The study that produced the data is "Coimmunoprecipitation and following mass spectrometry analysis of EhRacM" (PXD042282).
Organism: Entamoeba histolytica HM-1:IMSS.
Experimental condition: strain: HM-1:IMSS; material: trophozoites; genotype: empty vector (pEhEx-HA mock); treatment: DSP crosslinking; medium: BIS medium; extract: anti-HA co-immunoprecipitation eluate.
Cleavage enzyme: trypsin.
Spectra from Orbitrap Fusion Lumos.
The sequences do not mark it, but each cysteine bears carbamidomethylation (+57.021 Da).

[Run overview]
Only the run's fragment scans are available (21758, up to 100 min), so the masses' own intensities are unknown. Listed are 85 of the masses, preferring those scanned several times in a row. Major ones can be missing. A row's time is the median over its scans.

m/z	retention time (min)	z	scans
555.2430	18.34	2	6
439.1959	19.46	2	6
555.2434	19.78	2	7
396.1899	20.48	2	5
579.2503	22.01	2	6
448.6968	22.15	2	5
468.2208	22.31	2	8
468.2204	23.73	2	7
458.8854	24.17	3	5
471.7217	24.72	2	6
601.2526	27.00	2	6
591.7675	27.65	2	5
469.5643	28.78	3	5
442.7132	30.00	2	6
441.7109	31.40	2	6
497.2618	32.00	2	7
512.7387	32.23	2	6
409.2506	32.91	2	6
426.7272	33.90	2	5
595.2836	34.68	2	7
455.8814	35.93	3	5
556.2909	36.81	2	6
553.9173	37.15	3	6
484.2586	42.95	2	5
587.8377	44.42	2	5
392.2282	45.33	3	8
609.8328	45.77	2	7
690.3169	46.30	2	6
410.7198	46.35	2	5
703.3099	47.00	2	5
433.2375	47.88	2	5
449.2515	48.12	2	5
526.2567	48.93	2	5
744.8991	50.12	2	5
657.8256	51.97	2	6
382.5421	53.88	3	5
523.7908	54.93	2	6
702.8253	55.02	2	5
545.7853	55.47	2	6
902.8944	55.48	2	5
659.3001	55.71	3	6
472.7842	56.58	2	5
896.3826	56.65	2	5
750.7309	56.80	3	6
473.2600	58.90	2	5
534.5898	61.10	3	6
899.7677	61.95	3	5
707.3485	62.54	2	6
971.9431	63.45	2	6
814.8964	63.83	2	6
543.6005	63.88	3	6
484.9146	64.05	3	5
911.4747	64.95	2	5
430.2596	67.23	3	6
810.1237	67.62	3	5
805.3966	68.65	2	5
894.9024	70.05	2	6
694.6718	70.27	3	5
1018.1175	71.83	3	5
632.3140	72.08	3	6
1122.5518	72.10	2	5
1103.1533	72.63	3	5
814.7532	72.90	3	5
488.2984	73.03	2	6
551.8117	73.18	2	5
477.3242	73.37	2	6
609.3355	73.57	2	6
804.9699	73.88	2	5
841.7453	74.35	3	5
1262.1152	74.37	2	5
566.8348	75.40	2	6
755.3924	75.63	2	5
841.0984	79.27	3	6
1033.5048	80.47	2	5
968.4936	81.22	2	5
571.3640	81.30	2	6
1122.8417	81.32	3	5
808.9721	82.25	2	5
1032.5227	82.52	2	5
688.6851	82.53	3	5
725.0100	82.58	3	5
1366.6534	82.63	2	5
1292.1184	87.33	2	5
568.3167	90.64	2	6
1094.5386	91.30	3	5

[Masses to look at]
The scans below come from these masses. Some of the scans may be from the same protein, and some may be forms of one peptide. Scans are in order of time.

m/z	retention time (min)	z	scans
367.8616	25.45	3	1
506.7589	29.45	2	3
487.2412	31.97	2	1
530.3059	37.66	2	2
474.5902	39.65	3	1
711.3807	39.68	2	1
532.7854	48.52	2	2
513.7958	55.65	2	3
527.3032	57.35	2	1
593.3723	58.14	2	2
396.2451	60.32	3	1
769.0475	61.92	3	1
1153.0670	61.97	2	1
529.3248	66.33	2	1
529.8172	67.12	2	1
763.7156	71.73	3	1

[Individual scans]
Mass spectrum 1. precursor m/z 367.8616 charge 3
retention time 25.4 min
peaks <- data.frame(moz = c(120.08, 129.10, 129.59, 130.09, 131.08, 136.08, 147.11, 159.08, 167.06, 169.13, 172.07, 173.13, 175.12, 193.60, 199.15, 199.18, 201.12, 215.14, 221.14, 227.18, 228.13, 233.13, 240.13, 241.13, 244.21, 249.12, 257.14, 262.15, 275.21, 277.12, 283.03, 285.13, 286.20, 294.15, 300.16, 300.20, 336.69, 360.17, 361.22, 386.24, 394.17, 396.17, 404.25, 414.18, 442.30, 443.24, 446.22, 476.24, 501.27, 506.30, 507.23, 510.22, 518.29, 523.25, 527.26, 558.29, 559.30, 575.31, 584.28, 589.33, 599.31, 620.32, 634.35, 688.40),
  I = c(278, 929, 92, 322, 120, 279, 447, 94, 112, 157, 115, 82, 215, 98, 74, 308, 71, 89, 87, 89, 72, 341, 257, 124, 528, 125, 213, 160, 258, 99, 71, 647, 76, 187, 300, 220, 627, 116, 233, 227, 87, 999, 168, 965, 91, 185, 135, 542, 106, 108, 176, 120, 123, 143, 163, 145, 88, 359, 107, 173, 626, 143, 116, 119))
Matches:
1. HFELGNEKK [0.99]
Protein: 60S ribosomal protein L44, putative (EHI_092120, C4LS99)
Assigned peaks: 120.08 = F immonium, 129.10 = y1-H2O+, 129.59 = y2-NH3++, 130.09 = y1-NH3+, 147.11 = y1+, 257.14 = a2+, 275.21 = y2+, 285.13 = b2+, 386.24 = y3-H2O+, 396.17 = b3-H2O+, 404.25 = y3+, 414.18 = b3+, 501.27 = y4-NH3+, 518.29 = y4+, 527.26 = b4+, 558.29 = y5-NH3+, 575.31 = y5+, 584.28 = b5+, 688.40 = y6+

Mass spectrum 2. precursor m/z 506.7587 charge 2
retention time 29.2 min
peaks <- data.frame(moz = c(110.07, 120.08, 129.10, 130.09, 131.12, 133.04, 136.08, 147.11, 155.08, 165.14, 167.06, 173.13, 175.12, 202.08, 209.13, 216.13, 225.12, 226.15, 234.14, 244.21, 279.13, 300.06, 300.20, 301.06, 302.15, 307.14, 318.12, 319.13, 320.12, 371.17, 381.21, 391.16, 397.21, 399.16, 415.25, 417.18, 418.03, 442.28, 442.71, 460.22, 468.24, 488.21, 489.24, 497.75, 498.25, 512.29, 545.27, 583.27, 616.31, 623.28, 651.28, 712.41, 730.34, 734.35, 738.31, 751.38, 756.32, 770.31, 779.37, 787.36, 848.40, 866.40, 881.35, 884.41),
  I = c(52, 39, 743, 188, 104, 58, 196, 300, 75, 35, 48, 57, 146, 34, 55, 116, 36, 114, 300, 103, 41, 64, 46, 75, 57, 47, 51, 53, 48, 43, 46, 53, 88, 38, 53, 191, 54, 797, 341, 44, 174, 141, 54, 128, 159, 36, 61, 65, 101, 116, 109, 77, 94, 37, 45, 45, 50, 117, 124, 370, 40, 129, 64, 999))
Matches:
1. KPGFDAYSK [0.99]
Protein: 40S ribosomal protein S7 (EHI_067530, C4M9F9)
Assigned peaks: 120.08 = F immonium, 129.10 = y1-H2O+, 130.09 = y1-NH3+, 136.08 = Y immonium, 147.11 = y1+, 155.08 = internal PG, 209.13 = b2-NH3+, 216.13 = y2-H2O+, 226.15 = b2+, 234.14 = y2+, 302.15 = internal PGF, 320.12 = internal GFD, 391.16 = internal GFDA, 397.21 = y3+, 417.18 = internal PGFD, 442.71 = y8++, 468.24 = y4+, 488.21 = internal PGFDA, 497.75 = prec-H2O++, 498.25 = prec-NH3++, 545.27 = b5+, 583.27 = y5+, 616.31 = b6+, 651.28 = internal PGFDAY, 730.34 = y6+, 751.38 = a7+, 779.37 = b7+, 787.36 = y7+, 848.40 = b8-H2O+, 866.40 = b8+, 884.41 = y8+

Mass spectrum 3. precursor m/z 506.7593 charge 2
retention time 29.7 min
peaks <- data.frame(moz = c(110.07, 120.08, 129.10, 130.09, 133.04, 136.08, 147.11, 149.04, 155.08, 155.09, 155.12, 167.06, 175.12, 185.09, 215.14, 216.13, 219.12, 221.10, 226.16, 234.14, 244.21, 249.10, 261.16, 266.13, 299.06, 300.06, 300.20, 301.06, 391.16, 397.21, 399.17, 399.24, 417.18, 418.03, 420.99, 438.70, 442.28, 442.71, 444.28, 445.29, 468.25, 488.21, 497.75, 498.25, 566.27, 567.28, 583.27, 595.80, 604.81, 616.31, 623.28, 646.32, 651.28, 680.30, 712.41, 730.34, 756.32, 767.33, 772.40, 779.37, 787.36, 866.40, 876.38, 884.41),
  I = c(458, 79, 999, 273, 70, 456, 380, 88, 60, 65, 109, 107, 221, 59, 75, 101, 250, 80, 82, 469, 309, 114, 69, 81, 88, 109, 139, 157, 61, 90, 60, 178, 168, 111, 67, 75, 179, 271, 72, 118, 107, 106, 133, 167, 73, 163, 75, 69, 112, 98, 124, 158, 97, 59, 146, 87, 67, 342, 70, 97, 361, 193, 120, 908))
Same precursor as scan 2. The peaks in common include that scan's y2+, y3+, y4+, y5+, y6+, y7+, y8+ and y8++.
Matches:
1. KPGFDAYSK [0.99]
Protein: 40S ribosomal protein S7 (EHI_067530, C4M9F9)
Assigned peaks: 120.08 = F immonium, 129.10 = y1-H2O+, 130.09 = y1-NH3+, 136.08 = Y immonium, 147.11 = y1+, 155.08 = internal PG, 216.13 = y2-H2O+, 226.16 = b2+, 234.14 = y2+, 391.16 = internal GFDA, 397.21 = y3+, 417.18 = internal PGFD, 442.71 = y8++, 468.25 = y4+, 488.21 = internal PGFDA, 497.75 = prec-H2O++, 498.25 = prec-NH3++, 583.27 = y5+, 616.31 = b6+, 651.28 = internal PGFDAY, 730.34 = y6+, 779.37 = b7+, 787.36 = y7+, 866.40 = b8+, 884.41 = y8+

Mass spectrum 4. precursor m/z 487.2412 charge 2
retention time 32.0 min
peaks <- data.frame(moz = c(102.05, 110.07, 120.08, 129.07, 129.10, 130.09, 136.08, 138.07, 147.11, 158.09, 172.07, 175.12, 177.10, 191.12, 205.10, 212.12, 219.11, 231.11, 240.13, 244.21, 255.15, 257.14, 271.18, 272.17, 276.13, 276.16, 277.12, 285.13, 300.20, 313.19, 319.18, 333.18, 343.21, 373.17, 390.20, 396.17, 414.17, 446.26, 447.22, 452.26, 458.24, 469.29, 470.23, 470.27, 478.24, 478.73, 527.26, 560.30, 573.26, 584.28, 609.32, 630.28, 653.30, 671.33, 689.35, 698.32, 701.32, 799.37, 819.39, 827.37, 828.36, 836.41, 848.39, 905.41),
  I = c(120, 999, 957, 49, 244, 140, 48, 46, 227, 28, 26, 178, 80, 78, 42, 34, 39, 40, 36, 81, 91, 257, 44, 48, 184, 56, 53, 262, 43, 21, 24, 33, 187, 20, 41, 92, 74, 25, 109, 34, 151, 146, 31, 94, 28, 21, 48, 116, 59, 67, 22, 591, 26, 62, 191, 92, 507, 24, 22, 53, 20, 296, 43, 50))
Compared with scan 1, the neutral mass is about 128.10 Da lighter. Recurring here: scan 1's b2+, b3+, b4+, b5+ and y1+. Shifted by that mass: scan 1's y3+ to 276.16 (y2+ here), y4+ to 390.20 (y3+ here), y5+ to 447.22 (y4+ here), y6+ to 560.30 (y5+ here).
Matches:
1. HFELGNEK [0.99]
Protein: 60S ribosomal protein L44, putative (EHI_092120, C4LS99)
Assigned peaks: 102.05 = E immonium, 110.07 = H immonium, 120.08 = F immonium, 129.10 = y1-H2O+, 130.09 = y1-NH3+, 147.11 = y1+, 172.07 = internal GN, 257.14 = a2+, 276.16 = y2+, 277.12 = internal FE, 285.13 = b2+, 373.17 = y3-NH3+, 390.20 = y3+, 396.17 = b3-H2O+, 414.17 = b3+, 447.22 = y4+, 478.24 = prec-H2O++, 478.73 = prec-NH3++, 527.26 = b4+, 560.30 = y5+, 584.28 = b5+, 671.33 = y6-H2O+, 689.35 = y6+, 698.32 = b6+, 799.37 = a7+, 819.39 = y7-NH3+, 827.37 = b7+, 836.41 = y7+

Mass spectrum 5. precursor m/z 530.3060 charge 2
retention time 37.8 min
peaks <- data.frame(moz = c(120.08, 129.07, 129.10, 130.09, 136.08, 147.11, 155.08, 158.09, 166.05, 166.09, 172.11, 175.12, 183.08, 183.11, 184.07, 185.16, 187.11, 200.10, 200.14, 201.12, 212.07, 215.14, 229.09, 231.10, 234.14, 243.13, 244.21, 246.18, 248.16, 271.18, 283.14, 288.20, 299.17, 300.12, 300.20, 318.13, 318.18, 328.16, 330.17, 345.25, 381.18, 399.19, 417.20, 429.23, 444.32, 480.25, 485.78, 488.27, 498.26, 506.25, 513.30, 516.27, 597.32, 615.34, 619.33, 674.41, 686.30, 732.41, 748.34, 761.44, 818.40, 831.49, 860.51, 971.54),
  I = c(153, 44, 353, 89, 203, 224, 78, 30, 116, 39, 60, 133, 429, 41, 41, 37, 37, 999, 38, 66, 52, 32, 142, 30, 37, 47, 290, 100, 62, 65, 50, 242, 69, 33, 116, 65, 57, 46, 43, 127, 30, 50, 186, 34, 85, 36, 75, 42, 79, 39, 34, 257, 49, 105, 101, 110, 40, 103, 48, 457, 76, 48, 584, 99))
Matches:
1. AQVSTEVVVK [0.99]
Protein: 40S ribosomal protein S7 (EHI_067530, C4M9F9)
Assigned peaks: 129.10 = y1-H2O+, 130.09 = y1-NH3+, 147.11 = y1+, 172.11 = a2+, 183.08 = b2-NH3+, 187.11 = internal VS, 200.10 = b2+, 231.10 = internal TE, 246.18 = y2+, 271.18 = a3+, 299.17 = b3+, 300.12 = internal STE-H2O, 318.13 = internal STE, 330.17 = internal TEV, 345.25 = y3+, 417.20 = internal VSTE, 429.23 = internal TEVV, 444.32 = y4+, 485.78 = y9-H2O++, 674.41 = y6+, 761.44 = y7+, 860.51 = y8+, 971.54 = y9-NH3+

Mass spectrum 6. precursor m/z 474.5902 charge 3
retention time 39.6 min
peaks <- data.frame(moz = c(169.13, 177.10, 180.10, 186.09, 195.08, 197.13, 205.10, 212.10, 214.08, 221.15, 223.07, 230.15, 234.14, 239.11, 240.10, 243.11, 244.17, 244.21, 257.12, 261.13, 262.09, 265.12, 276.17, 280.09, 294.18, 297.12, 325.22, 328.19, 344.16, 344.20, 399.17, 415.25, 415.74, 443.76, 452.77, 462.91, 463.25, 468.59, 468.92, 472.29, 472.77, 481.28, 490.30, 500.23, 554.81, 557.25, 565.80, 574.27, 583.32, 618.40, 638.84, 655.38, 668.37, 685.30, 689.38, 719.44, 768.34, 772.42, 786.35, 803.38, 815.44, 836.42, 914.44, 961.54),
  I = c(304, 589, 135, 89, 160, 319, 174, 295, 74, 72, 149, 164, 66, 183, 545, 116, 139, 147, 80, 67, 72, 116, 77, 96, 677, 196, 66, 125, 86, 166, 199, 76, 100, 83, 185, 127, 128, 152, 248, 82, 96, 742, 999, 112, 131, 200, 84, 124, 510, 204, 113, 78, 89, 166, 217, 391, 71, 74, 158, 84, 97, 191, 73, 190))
Matches:
1. QQGFGGQTKPVFK [0.99]
Protein: 60S ribosomal protein L44, putative (EHI_092120, C4LS99)
Assigned peaks: 177.10 = internal GF-CO, 186.09 = internal QG, 197.13 = y3++, 205.10 = internal GF, 230.15 = internal TK, 239.11 = b2-H2O+, 240.10 = b2-NH3+, 243.11 = internal GGQ, 257.12 = b2+, 276.17 = y2-H2O+, 294.18 = y2+, 297.12 = b3-NH3+, 325.22 = internal KPV, 344.16 = internal GGQT, 344.20 = internal PVF, 415.25 = y7-H2O++, 415.74 = y7-NH3++, 443.76 = y8-H2O++, 452.77 = y8++, 468.59 = prec-H2O+++, 468.92 = prec-H2O+++ isotope, 472.29 = y4-H2O+, 472.77 = y9-NH3++, 481.28 = y9++, 490.30 = y4+, 500.23 = b5-H2O+, 554.81 = y10++, 557.25 = b6-H2O+, 583.32 = y11++, 618.40 = y5+, 638.84 = y12-NH3++, 685.30 = b7-H2O+, 719.44 = y6+, 786.35 = b8-H2O+, 914.44 = b9-H2O+, 961.54 = y9+

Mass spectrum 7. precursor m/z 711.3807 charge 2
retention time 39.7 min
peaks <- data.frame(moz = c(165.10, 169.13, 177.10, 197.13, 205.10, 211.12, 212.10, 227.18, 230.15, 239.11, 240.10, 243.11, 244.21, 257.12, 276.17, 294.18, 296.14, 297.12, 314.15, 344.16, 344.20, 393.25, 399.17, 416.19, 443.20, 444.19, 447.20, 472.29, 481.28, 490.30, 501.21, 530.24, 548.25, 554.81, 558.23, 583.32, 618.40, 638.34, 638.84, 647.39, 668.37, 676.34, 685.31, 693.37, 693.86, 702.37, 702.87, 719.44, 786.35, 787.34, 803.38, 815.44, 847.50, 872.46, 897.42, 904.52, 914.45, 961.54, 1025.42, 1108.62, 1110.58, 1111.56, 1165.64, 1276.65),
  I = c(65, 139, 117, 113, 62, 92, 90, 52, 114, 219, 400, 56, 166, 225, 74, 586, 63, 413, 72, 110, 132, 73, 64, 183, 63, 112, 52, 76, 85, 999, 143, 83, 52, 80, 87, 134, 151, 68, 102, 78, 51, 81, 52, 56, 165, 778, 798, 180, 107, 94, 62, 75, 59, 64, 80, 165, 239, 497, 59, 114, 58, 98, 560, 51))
Same neutral mass as scan 6, at another charge and at about the same time. The peaks in common include scan 6's y2+, y4+, y5+, y6+, y9+, y9++, y10++ and y11++.
Matches:
1. QQGFGGQTKPVFK [0.99]
Protein: 60S ribosomal protein L44, putative (EHI_092120, C4LS99)
Assigned peaks: 169.13 = internal PV-CO, 177.10 = internal GF-CO, 197.13 = internal PV, 205.10 = internal GF, 230.15 = internal TK, 239.11 = b2-H2O+, 240.10 = b2-NH3+, 243.11 = internal GGQ, 257.12 = b2+, 276.17 = y2-H2O+, 294.18 = y2+, 296.14 = b3-H2O+, 297.12 = b3-NH3+, 314.15 = b3+, 344.16 = internal GGQT, 344.20 = internal PVF, 393.25 = y3+, 443.20 = b4-H2O+, 444.19 = b4-NH3+, 472.29 = y4-H2O+, 481.28 = y9++, 490.30 = y4+, 501.21 = b5-NH3+, 554.81 = y10++, 558.23 = b6-NH3+, 583.32 = y11++, 618.40 = y5+, 638.84 = y12-NH3++, 685.31 = b7-H2O+, 702.37 = prec-H2O++, 702.87 = prec-NH3++, 719.44 = y6+, 786.35 = b8-H2O+, 787.34 = b8-NH3+, 847.50 = y7+, 904.52 = y8+, 914.45 = b9-H2O+, 961.54 = y9+, 1108.62 = y10+, 1110.58 = b11-H2O+, 1111.56 = b11-NH3+, 1165.64 = y11+

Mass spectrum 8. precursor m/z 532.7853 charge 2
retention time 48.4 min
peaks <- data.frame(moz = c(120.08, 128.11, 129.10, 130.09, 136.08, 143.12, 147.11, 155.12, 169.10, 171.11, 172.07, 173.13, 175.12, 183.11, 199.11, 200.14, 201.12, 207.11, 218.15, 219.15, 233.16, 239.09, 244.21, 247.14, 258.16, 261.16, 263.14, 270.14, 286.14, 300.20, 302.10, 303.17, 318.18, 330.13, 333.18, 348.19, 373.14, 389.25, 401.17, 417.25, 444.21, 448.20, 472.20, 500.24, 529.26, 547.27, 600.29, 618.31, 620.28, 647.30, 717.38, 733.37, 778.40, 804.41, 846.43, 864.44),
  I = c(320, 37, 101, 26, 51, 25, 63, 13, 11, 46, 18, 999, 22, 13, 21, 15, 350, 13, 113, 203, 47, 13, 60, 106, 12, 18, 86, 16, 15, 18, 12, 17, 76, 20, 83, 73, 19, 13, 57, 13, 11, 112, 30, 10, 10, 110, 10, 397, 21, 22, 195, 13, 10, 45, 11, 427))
Matches:
1. TVFVAVDDAK [0.99]
Protein: 40S ribosomal protein S7 (EHI_067530, C4M9F9)
Assigned peaks: 120.08 = F immonium, 129.10 = y1-H2O+, 130.09 = y1-NH3+, 143.12 = internal VA-CO, 147.11 = y1+, 171.11 = internal VA, 173.13 = a2+, 183.11 = b2-H2O+, 200.14 = y2-H2O+, 201.12 = b2+, 218.15 = y2+, 219.15 = internal VF-CO, 247.14 = internal VF, 286.14 = internal AVD, 302.10 = internal DDA, 318.18 = internal FVA, 330.13 = internal VDD, 333.18 = y3+, 348.19 = b3+, 401.17 = internal AVDD, 417.25 = internal VFVA, 448.20 = y4+, 529.26 = y5-H2O+, 547.27 = y5+, 600.29 = y6-H2O+, 618.31 = y6+, 717.38 = y7+, 846.43 = y8-H2O+, 864.44 = y8+

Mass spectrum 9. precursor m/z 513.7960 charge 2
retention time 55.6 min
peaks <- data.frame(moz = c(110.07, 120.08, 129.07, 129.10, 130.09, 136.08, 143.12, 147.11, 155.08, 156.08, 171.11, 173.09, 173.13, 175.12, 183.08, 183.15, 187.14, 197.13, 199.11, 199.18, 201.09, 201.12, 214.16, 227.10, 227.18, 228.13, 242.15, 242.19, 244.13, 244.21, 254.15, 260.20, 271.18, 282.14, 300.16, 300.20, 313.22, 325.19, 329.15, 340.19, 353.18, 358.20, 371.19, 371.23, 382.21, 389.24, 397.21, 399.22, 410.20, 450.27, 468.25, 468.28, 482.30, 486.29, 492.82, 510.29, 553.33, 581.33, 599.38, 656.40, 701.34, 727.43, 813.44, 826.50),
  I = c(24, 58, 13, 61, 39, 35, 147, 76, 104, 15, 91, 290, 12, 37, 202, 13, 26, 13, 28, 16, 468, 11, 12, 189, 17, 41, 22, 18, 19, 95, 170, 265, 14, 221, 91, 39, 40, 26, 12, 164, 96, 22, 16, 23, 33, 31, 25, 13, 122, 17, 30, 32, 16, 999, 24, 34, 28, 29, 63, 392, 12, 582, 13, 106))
Matches:
1. EAVAGIPELK [0.99]
Protein: 40S ribosomal protein S7 (EHI_067530, C4M9F9)
Assigned peaks: 129.07 = internal AG, 129.10 = y1-H2O+, 130.09 = y1-NH3+, 143.12 = internal AV-CO, 147.11 = y1+, 171.11 = internal AV, 173.09 = a2+, 183.08 = b2-H2O+, 199.11 = internal PE-CO, 201.09 = b2+, 227.10 = internal PE, 228.13 = internal VAG, 242.15 = internal AVA, 242.19 = y2-H2O+, 260.20 = y2+, 282.14 = b3-H2O+, 300.16 = b3+, 340.19 = internal IPE, 353.18 = b4-H2O+, 371.19 = b4+, 371.23 = y3-H2O+, 389.24 = y3+, 397.21 = internal GIPE, 410.20 = b5-H2O+, 468.28 = y4-H2O+, 486.29 = y4+, 599.38 = y5+, 656.40 = y6+, 727.43 = y7+, 826.50 = y8+

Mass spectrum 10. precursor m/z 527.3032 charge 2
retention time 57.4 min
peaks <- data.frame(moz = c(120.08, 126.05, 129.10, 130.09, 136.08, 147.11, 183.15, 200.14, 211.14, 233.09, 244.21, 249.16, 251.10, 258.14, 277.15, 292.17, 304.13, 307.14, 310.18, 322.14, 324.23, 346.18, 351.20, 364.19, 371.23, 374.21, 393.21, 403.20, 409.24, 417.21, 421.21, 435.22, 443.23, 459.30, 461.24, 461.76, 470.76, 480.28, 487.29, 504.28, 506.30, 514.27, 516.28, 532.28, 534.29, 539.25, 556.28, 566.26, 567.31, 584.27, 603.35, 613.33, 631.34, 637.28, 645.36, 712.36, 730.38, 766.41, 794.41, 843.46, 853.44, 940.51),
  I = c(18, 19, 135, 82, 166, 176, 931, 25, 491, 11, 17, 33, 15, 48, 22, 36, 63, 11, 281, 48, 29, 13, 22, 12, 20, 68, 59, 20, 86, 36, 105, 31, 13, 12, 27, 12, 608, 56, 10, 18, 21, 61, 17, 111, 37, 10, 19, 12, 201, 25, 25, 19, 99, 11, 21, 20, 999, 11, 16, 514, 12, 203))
Matches:
1. LPIYSAVYK [0.99]
Protein: 40S ribosomal protein S7 (EHI_067530, C4M9F9)
Assigned peaks: 129.10 = y1-H2O+, 130.09 = y1-NH3+, 136.08 = Y immonium, 147.11 = y1+, 183.15 = a2+, 211.14 = b2+, 233.09 = internal YS-H2O, 249.16 = internal IY-CO, 251.10 = internal YS, 258.14 = internal SAV, 277.15 = internal IY, 292.17 = y2-H2O+, 304.13 = internal YSA-H2O, 310.18 = y2+, 322.14 = internal YSA, 324.23 = b3+, 346.18 = internal IYS-H2O, 364.19 = internal IYS, 374.21 = internal PIY, 409.24 = y3+, 421.21 = internal YSAV, 435.22 = internal IYSA, 459.30 = a4+, 461.24 = internal PIYS, 461.76 = y8-H2O++, 470.76 = y8++, 480.28 = y4+, 487.29 = b4+, 532.28 = internal PIYSA, 567.31 = y5+, 631.34 = internal PIYSAV, 645.36 = b6+, 712.36 = y6-H2O+, 730.38 = y6+, 843.46 = y7+, 940.51 = y8+

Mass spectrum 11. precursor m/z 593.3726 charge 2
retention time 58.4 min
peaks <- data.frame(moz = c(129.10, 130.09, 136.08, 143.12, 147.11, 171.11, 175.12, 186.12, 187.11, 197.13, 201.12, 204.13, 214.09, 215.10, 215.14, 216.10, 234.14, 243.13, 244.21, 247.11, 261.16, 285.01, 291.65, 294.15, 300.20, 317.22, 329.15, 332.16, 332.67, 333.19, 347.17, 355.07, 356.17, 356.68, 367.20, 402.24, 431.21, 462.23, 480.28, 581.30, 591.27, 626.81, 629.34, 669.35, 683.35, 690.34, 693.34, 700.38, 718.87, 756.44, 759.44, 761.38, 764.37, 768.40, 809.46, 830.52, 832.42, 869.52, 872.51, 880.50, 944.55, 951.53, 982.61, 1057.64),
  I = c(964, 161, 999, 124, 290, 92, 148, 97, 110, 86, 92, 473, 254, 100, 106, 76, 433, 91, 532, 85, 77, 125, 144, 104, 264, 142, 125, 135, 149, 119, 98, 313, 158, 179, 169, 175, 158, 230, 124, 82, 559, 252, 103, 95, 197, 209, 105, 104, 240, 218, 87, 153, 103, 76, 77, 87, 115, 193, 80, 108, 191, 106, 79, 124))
Matches:
1. KLNGPVFIIGK [0.99]
Protein: 40S ribosomal protein S7 (EHI_067530, C4M9F9)
Assigned peaks: 129.10 = y1-H2O+, 130.09 = y1-NH3+, 147.11 = y1+, 186.12 = y2-H2O+, 187.11 = y2-NH3+, 204.13 = y2+, 317.22 = y3+, 756.44 = b7+, 830.52 = y8+, 869.52 = b8+, 944.55 = y9+, 982.61 = b9+, 1057.64 = y10+

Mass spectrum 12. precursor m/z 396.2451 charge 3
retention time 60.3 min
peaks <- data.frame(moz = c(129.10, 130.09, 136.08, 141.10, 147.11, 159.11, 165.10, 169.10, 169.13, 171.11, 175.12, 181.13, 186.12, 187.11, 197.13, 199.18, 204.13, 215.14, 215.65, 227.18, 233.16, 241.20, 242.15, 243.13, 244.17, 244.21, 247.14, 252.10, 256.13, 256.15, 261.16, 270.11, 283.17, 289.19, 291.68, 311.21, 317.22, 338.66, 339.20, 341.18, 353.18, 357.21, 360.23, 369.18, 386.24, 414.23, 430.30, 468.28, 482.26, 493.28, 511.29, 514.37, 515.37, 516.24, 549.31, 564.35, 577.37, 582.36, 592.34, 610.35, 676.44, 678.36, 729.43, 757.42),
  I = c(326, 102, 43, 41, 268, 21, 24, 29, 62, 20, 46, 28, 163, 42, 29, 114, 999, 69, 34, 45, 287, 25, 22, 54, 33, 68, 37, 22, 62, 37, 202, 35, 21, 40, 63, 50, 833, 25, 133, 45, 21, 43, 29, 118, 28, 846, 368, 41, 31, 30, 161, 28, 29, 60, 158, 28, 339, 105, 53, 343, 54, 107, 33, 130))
Relative to scan 11, this peptide measures about 0.98 Da heavier. Shared peaks include that scan's y1+, y2+ and y3+. Moved by the same mass: that scan's b7+ to 757.42.
Matches:
1. KLN[Deamidated]GPVFIIGK [0.98]
Protein: 40S ribosomal protein S7 (EHI_067530, C4M9F9)
Assigned peaks: 129.10 = y1-H2O+, 130.09 = y1-NH3+, 147.11 = y1+, 159.11 = y3++, 169.13 = internal PV-CO, 171.11 = internal IG, 186.12 = y2-H2O+, 187.11 = y2-NH3+, 197.13 = internal PV, 199.18 = internal II-CO, 204.13 = y2+, 215.65 = y4++, 227.18 = internal II, 233.16 = internal FI-CO, 247.14 = b5-H2O++, 256.15 = b5++, 261.16 = internal FI, 270.11 = internal N[Deamidated]GP, 289.19 = y5++, 317.22 = y3+, 339.20 = b3-H2O+, 357.21 = b3+, 360.23 = internal VFI, 369.18 = internal N[Deamidated]GPV, 386.24 = a4+, 414.23 = b4+, 430.30 = y4+, 493.28 = b5-H2O+, 511.29 = b5+, 577.37 = y5+, 582.36 = a6+, 592.34 = b6-H2O+, 610.35 = b6+, 676.44 = y6+, 729.43 = a7+, 757.42 = b7+

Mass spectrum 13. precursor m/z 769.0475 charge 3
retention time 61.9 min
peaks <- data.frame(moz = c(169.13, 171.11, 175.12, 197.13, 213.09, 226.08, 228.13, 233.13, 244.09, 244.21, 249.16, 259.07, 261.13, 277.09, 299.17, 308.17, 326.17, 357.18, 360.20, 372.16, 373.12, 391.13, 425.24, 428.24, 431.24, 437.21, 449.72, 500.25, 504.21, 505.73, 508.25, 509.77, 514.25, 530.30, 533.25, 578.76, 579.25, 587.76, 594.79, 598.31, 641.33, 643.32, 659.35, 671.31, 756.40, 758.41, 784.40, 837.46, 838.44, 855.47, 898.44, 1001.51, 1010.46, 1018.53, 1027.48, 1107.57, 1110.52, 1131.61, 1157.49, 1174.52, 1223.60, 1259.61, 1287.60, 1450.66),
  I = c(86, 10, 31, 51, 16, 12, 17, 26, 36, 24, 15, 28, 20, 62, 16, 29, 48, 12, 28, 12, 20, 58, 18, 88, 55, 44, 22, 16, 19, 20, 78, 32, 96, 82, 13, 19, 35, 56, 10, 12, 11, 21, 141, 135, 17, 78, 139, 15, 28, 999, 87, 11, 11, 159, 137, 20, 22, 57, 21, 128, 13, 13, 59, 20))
Matches:
1. AVHEAYLNEM[Oxidation]LYPVEVAGQR [0.99]
Protein: 40S ribosomal protein S7 (EHI_067530, C4M9F9)
Assigned peaks: 169.13 = internal PV-CO, 171.11 = b2+, 175.12 = y1+, 197.13 = internal PV, 226.08 = internal NE-H2O, 228.13 = internal LN, 233.13 = internal M[Oxidation]L-CO, 244.09 = internal NE, 259.07 = internal EM[Oxidation]-H2O, 261.13 = internal M[Oxidation]L, 277.09 = internal EM[Oxidation], 308.17 = b3+, 326.17 = internal PVE, 357.18 = internal LNE, 360.20 = y3+, 373.12 = internal NEM[Oxidation]-H2O, 391.13 = internal NEM[Oxidation], 425.24 = internal PVEV, 428.24 = y8++, 431.24 = y4+, 437.21 = b4+, 449.72 = b8++, 504.21 = internal LNEM[Oxidation], 505.73 = b9-NH3++, 508.25 = b5+, 509.77 = y9++, 514.25 = b9++, 530.30 = y5+, 578.76 = b10-H2O++, 579.25 = b10-NH3++, 587.76 = b10++, 641.33 = y6-H2O+, 643.32 = a6+, 659.35 = y6+, 671.31 = b6+, 756.40 = a7+, 758.41 = y7+, 784.40 = b7+, 837.46 = y8-H2O+, 838.44 = y8-NH3+, 855.47 = y8+, 898.44 = b8+, 1001.51 = y9-NH3+, 1010.46 = b9-NH3+, 1018.53 = y9+, 1027.48 = b9+, 1110.52 = b10-CH4SO+, 1131.61 = y10+, 1157.49 = b10-NH3+, 1174.52 = b10+, 1223.60 = b11-CH4SO+, 1259.61 = a11+, 1287.60 = b11+, 1450.66 = b12+

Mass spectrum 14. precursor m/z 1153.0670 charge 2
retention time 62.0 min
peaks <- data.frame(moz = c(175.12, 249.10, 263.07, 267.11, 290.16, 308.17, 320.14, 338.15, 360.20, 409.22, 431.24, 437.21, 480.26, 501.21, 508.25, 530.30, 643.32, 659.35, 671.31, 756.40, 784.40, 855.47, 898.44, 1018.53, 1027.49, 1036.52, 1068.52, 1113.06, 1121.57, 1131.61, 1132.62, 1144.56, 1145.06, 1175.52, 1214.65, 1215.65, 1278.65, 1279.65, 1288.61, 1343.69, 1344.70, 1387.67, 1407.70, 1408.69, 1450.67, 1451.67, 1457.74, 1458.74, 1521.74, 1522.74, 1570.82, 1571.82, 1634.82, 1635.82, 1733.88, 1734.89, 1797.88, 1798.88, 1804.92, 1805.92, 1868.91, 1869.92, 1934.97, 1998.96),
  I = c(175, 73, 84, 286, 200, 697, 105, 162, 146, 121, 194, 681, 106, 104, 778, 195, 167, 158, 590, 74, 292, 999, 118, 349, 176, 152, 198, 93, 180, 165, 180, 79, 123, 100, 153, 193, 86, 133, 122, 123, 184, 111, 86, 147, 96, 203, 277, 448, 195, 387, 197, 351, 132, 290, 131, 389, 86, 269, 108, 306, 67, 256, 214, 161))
Same neutral mass as scan 13, in a different charge state and at about the same time. The peaks in common include that scan's y1+, y3+, y4+, y5+, y6+, y8+, y9+ and y10+.
Matches:
1. AVHEAYLNEM[Oxidation]LYPVEVAGQR [0.99]
Protein: 40S ribosomal protein S7 (EHI_067530, C4M9F9)
Assigned peaks: 175.12 = y1+, 249.10 = internal HE-H2O, 267.11 = internal HE, 290.16 = b3-H2O+, 308.17 = b3+, 320.14 = internal HEA-H2O, 338.15 = internal HEA, 360.20 = y3+, 409.22 = a4+, 431.24 = y4+, 437.21 = b4+, 480.26 = a5+, 501.21 = internal HEAY, 508.25 = b5+, 530.30 = y5+, 643.32 = a6+, 659.35 = y6+, 671.31 = b6+, 756.40 = a7+, 784.40 = b7+, 855.47 = y8+, 898.44 = b8+, 1018.53 = y9+, 1027.49 = b9+, 1131.61 = y10+, 1132.62 = y10+ isotope, 1144.56 = prec-NH3++, 1145.06 = prec-NH3++ isotope, 1214.65 = y11-CH4SO+, 1215.65 = y11-CH4SO+ isotope, 1278.65 = y11+, 1279.65 = y11+ isotope, 1343.69 = y12-CH4SO+, 1344.70 = y12-CH4SO+ isotope, 1407.70 = y12+, 1408.69 = y12+ isotope, 1450.67 = b12+, 1457.74 = y13-CH4SO+, 1458.74 = y13-CH4SO+ isotope, 1521.74 = y13+, 1570.82 = y14-CH4SO+, 1571.82 = y14-CH4SO+ isotope, 1634.82 = y14+, 1733.88 = y15-CH4SO+, 1797.88 = y15+, 1804.92 = y16-CH4SO+, 1868.91 = y16+

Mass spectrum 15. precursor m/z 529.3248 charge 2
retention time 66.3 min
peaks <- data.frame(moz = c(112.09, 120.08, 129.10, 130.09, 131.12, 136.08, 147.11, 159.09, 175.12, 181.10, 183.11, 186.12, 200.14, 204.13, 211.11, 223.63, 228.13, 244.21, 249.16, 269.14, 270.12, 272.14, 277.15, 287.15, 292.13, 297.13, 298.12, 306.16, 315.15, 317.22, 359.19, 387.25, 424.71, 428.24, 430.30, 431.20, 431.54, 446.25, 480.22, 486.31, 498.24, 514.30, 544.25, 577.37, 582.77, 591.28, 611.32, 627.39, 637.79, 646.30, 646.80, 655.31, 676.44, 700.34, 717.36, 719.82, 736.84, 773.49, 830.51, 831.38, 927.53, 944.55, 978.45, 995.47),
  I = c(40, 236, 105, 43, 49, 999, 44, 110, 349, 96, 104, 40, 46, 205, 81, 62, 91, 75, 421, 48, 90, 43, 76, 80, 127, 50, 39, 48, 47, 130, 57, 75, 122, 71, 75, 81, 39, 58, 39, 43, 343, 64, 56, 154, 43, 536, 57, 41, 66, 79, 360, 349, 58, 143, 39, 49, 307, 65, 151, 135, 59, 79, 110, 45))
Against scan 11, this peptide measures about 128.10 Da lighter. The peaks in common include scan 11's y1+, y2+, y3+, y8+ and y9+.
Matches:
1. LNGPVFIIGK [0.99]
Protein: 40S ribosomal protein S7 (EHI_067530, C4M9F9)
Assigned peaks: 120.08 = F immonium, 129.10 = y1-H2O+, 130.09 = y1-NH3+, 147.11 = y1+, 186.12 = y2-H2O+, 200.14 = a2+, 204.13 = y2+, 211.11 = b2-NH3+, 228.13 = b2+, 317.22 = y3+, 387.25 = y7++, 430.30 = y4+, 577.37 = y5+, 611.32 = b6-NH3+, 627.39 = internal PVFIIG, 676.44 = y6+, 773.49 = y7+, 830.51 = y8+, 927.53 = y9-NH3+, 944.55 = y9+

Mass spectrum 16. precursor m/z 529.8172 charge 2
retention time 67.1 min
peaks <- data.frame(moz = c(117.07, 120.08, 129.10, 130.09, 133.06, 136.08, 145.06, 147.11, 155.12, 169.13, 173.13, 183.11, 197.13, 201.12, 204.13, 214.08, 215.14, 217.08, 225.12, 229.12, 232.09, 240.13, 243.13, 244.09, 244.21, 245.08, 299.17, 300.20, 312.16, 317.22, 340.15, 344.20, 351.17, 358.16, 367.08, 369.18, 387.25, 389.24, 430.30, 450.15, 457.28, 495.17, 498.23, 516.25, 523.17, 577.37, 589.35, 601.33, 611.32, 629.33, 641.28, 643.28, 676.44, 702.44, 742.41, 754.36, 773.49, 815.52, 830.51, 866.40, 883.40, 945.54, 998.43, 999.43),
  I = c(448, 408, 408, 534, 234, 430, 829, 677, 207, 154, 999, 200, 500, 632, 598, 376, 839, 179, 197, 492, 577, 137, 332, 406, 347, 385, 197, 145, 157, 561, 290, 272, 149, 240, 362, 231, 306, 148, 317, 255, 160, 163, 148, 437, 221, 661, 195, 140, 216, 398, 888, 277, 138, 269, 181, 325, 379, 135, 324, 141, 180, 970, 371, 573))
Against scan 15, this peptide measures about 0.98 Da heavier. The peaks in common include that scan's y2+, y3+, y4+, y5+, y6+, y7+, y7++ and y8+. Moved by the same mass: scan 15's b2+ to 229.12, y9+ to 945.54.
Matches:
1. LN[Deamidated]GPVFIIGK [0.99]
Protein: 40S ribosomal protein S7 (EHI_067530, C4M9F9)
Assigned peaks: 120.08 = F immonium, 129.10 = y1-H2O+, 130.09 = y1-NH3+, 147.11 = y1+, 201.12 = a2+, 204.13 = y2+, 229.12 = b2+, 317.22 = y3+, 344.20 = internal PVF, 369.18 = internal N[Deamidated]GPV, 387.25 = y7++, 430.30 = y4+, 457.28 = internal PVFI, 577.37 = y5+, 601.33 = a6+, 611.32 = b6-H2O+, 629.33 = b6+, 676.44 = y6+, 742.41 = b7+, 773.49 = y7+, 830.51 = y8+, 945.54 = y9+

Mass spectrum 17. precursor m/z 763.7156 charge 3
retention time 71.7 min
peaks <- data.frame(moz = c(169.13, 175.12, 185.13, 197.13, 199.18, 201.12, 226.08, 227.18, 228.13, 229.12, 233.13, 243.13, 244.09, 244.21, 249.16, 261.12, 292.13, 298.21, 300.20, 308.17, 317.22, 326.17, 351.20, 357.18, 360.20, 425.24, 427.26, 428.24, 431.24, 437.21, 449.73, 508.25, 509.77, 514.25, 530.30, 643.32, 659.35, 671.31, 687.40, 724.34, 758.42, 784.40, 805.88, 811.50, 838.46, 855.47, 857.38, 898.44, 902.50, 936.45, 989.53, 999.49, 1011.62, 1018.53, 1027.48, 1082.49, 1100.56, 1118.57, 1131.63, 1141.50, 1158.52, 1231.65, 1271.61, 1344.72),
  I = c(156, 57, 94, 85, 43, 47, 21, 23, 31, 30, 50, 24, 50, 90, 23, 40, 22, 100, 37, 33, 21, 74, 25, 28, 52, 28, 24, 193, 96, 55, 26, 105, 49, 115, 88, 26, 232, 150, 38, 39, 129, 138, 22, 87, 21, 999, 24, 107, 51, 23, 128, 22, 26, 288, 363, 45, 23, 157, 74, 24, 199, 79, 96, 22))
Against scan 14, this peptide measures about 15.99 Da lighter. Recurring here: that scan's b9+, y1+, y3+, y4+, y5+, y6+, y8+ and y9+.
Matches:
1. AVHEAYLNEMLYPVEVAGQR [0.99]
Protein: 40S ribosomal protein S7 (EHI_067530, C4M9F9)
Assigned peaks: 169.13 = internal PV-CO, 175.12 = y1+, 197.13 = internal PV, 201.12 = internal VE-CO, 226.08 = internal NE-H2O, 228.13 = internal LN, 229.12 = internal VE, 233.13 = internal YP-CO, 244.09 = internal NE, 261.12 = internal YP, 308.17 = b3+, 326.17 = internal PVE, 357.18 = internal LNE, 360.20 = y3+, 425.24 = internal PVEV, 428.24 = y8++, 431.24 = y4+, 437.21 = b4+, 449.73 = b8++, 508.25 = b5+, 509.77 = y9++, 514.25 = b9++, 530.30 = y5+, 643.32 = a6+, 659.35 = y6+, 671.31 = b6+, 758.42 = y7+, 784.40 = b7+, 855.47 = y8+, 898.44 = b8+, 999.49 = a9+, 1018.53 = y9+, 1027.48 = b9+, 1141.50 = b10-NH3+, 1158.52 = b10+, 1271.61 = b11+

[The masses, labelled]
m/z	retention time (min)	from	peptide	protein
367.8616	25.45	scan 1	HFELGNEKK	60S ribosomal protein L44, putative (C4LS99)
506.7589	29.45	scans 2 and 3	KPGFDAYSK	40S ribosomal protein S7 (C4M9F9)
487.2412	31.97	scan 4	HFELGNEK	60S ribosomal protein L44, putative (C4LS99)
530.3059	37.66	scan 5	AQVSTEVVVK	40S ribosomal protein S7 (C4M9F9)
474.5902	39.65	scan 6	QQGFGGQTKPVFK	60S ribosomal protein L44, putative (C4LS99)
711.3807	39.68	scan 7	QQGFGGQTKPVFK	60S ribosomal protein L44, putative (C4LS99)
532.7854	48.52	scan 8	TVFVAVDDAK	40S ribosomal protein S7 (C4M9F9)
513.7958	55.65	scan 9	EAVAGIPELK	40S ribosomal protein S7 (C4M9F9)
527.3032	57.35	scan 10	LPIYSAVYK	40S ribosomal protein S7 (C4M9F9)
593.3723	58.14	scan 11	KLNGPVFIIGK	40S ribosomal protein S7 (C4M9F9)
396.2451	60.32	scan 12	KLN[Deamidated]GPVFIIGK	40S ribosomal protein S7 (C4M9F9)
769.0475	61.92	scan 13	AVHEAYLNEM[Oxidation]LYPVEVAGQR	40S ribosomal protein S7 (C4M9F9)
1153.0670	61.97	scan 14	AVHEAYLNEM[Oxidation]LYPVEVAGQR	40S ribosomal protein S7 (C4M9F9)
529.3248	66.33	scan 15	LNGPVFIIGK	40S ribosomal protein S7 (C4M9F9)
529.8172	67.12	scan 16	LN[Deamidated]GPVFIIGK	40S ribosomal protein S7 (C4M9F9)
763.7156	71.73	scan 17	AVHEAYLNEMLYPVEVAGQR	40S ribosomal protein S7 (C4M9F9)

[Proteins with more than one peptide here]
- Scans 1, 4, 6 and 7: 3 peptides of 60S ribosomal protein L44, putative (EHI_092120, C4LS99). These scans cover residues 45-57 and 88-96 of its 98 residues.
- Scans 2, 3, 5, 8, 9, 10, 11, 12, 13, 14, 15, 16 and 17: 8 peptides of 40S ribosomal protein S7 (EHI_067530, C4M9F9). These scans cover residues 14-32, 36-45, 90-100, 126-145, 160-169 and 178-186 of its 201 residues.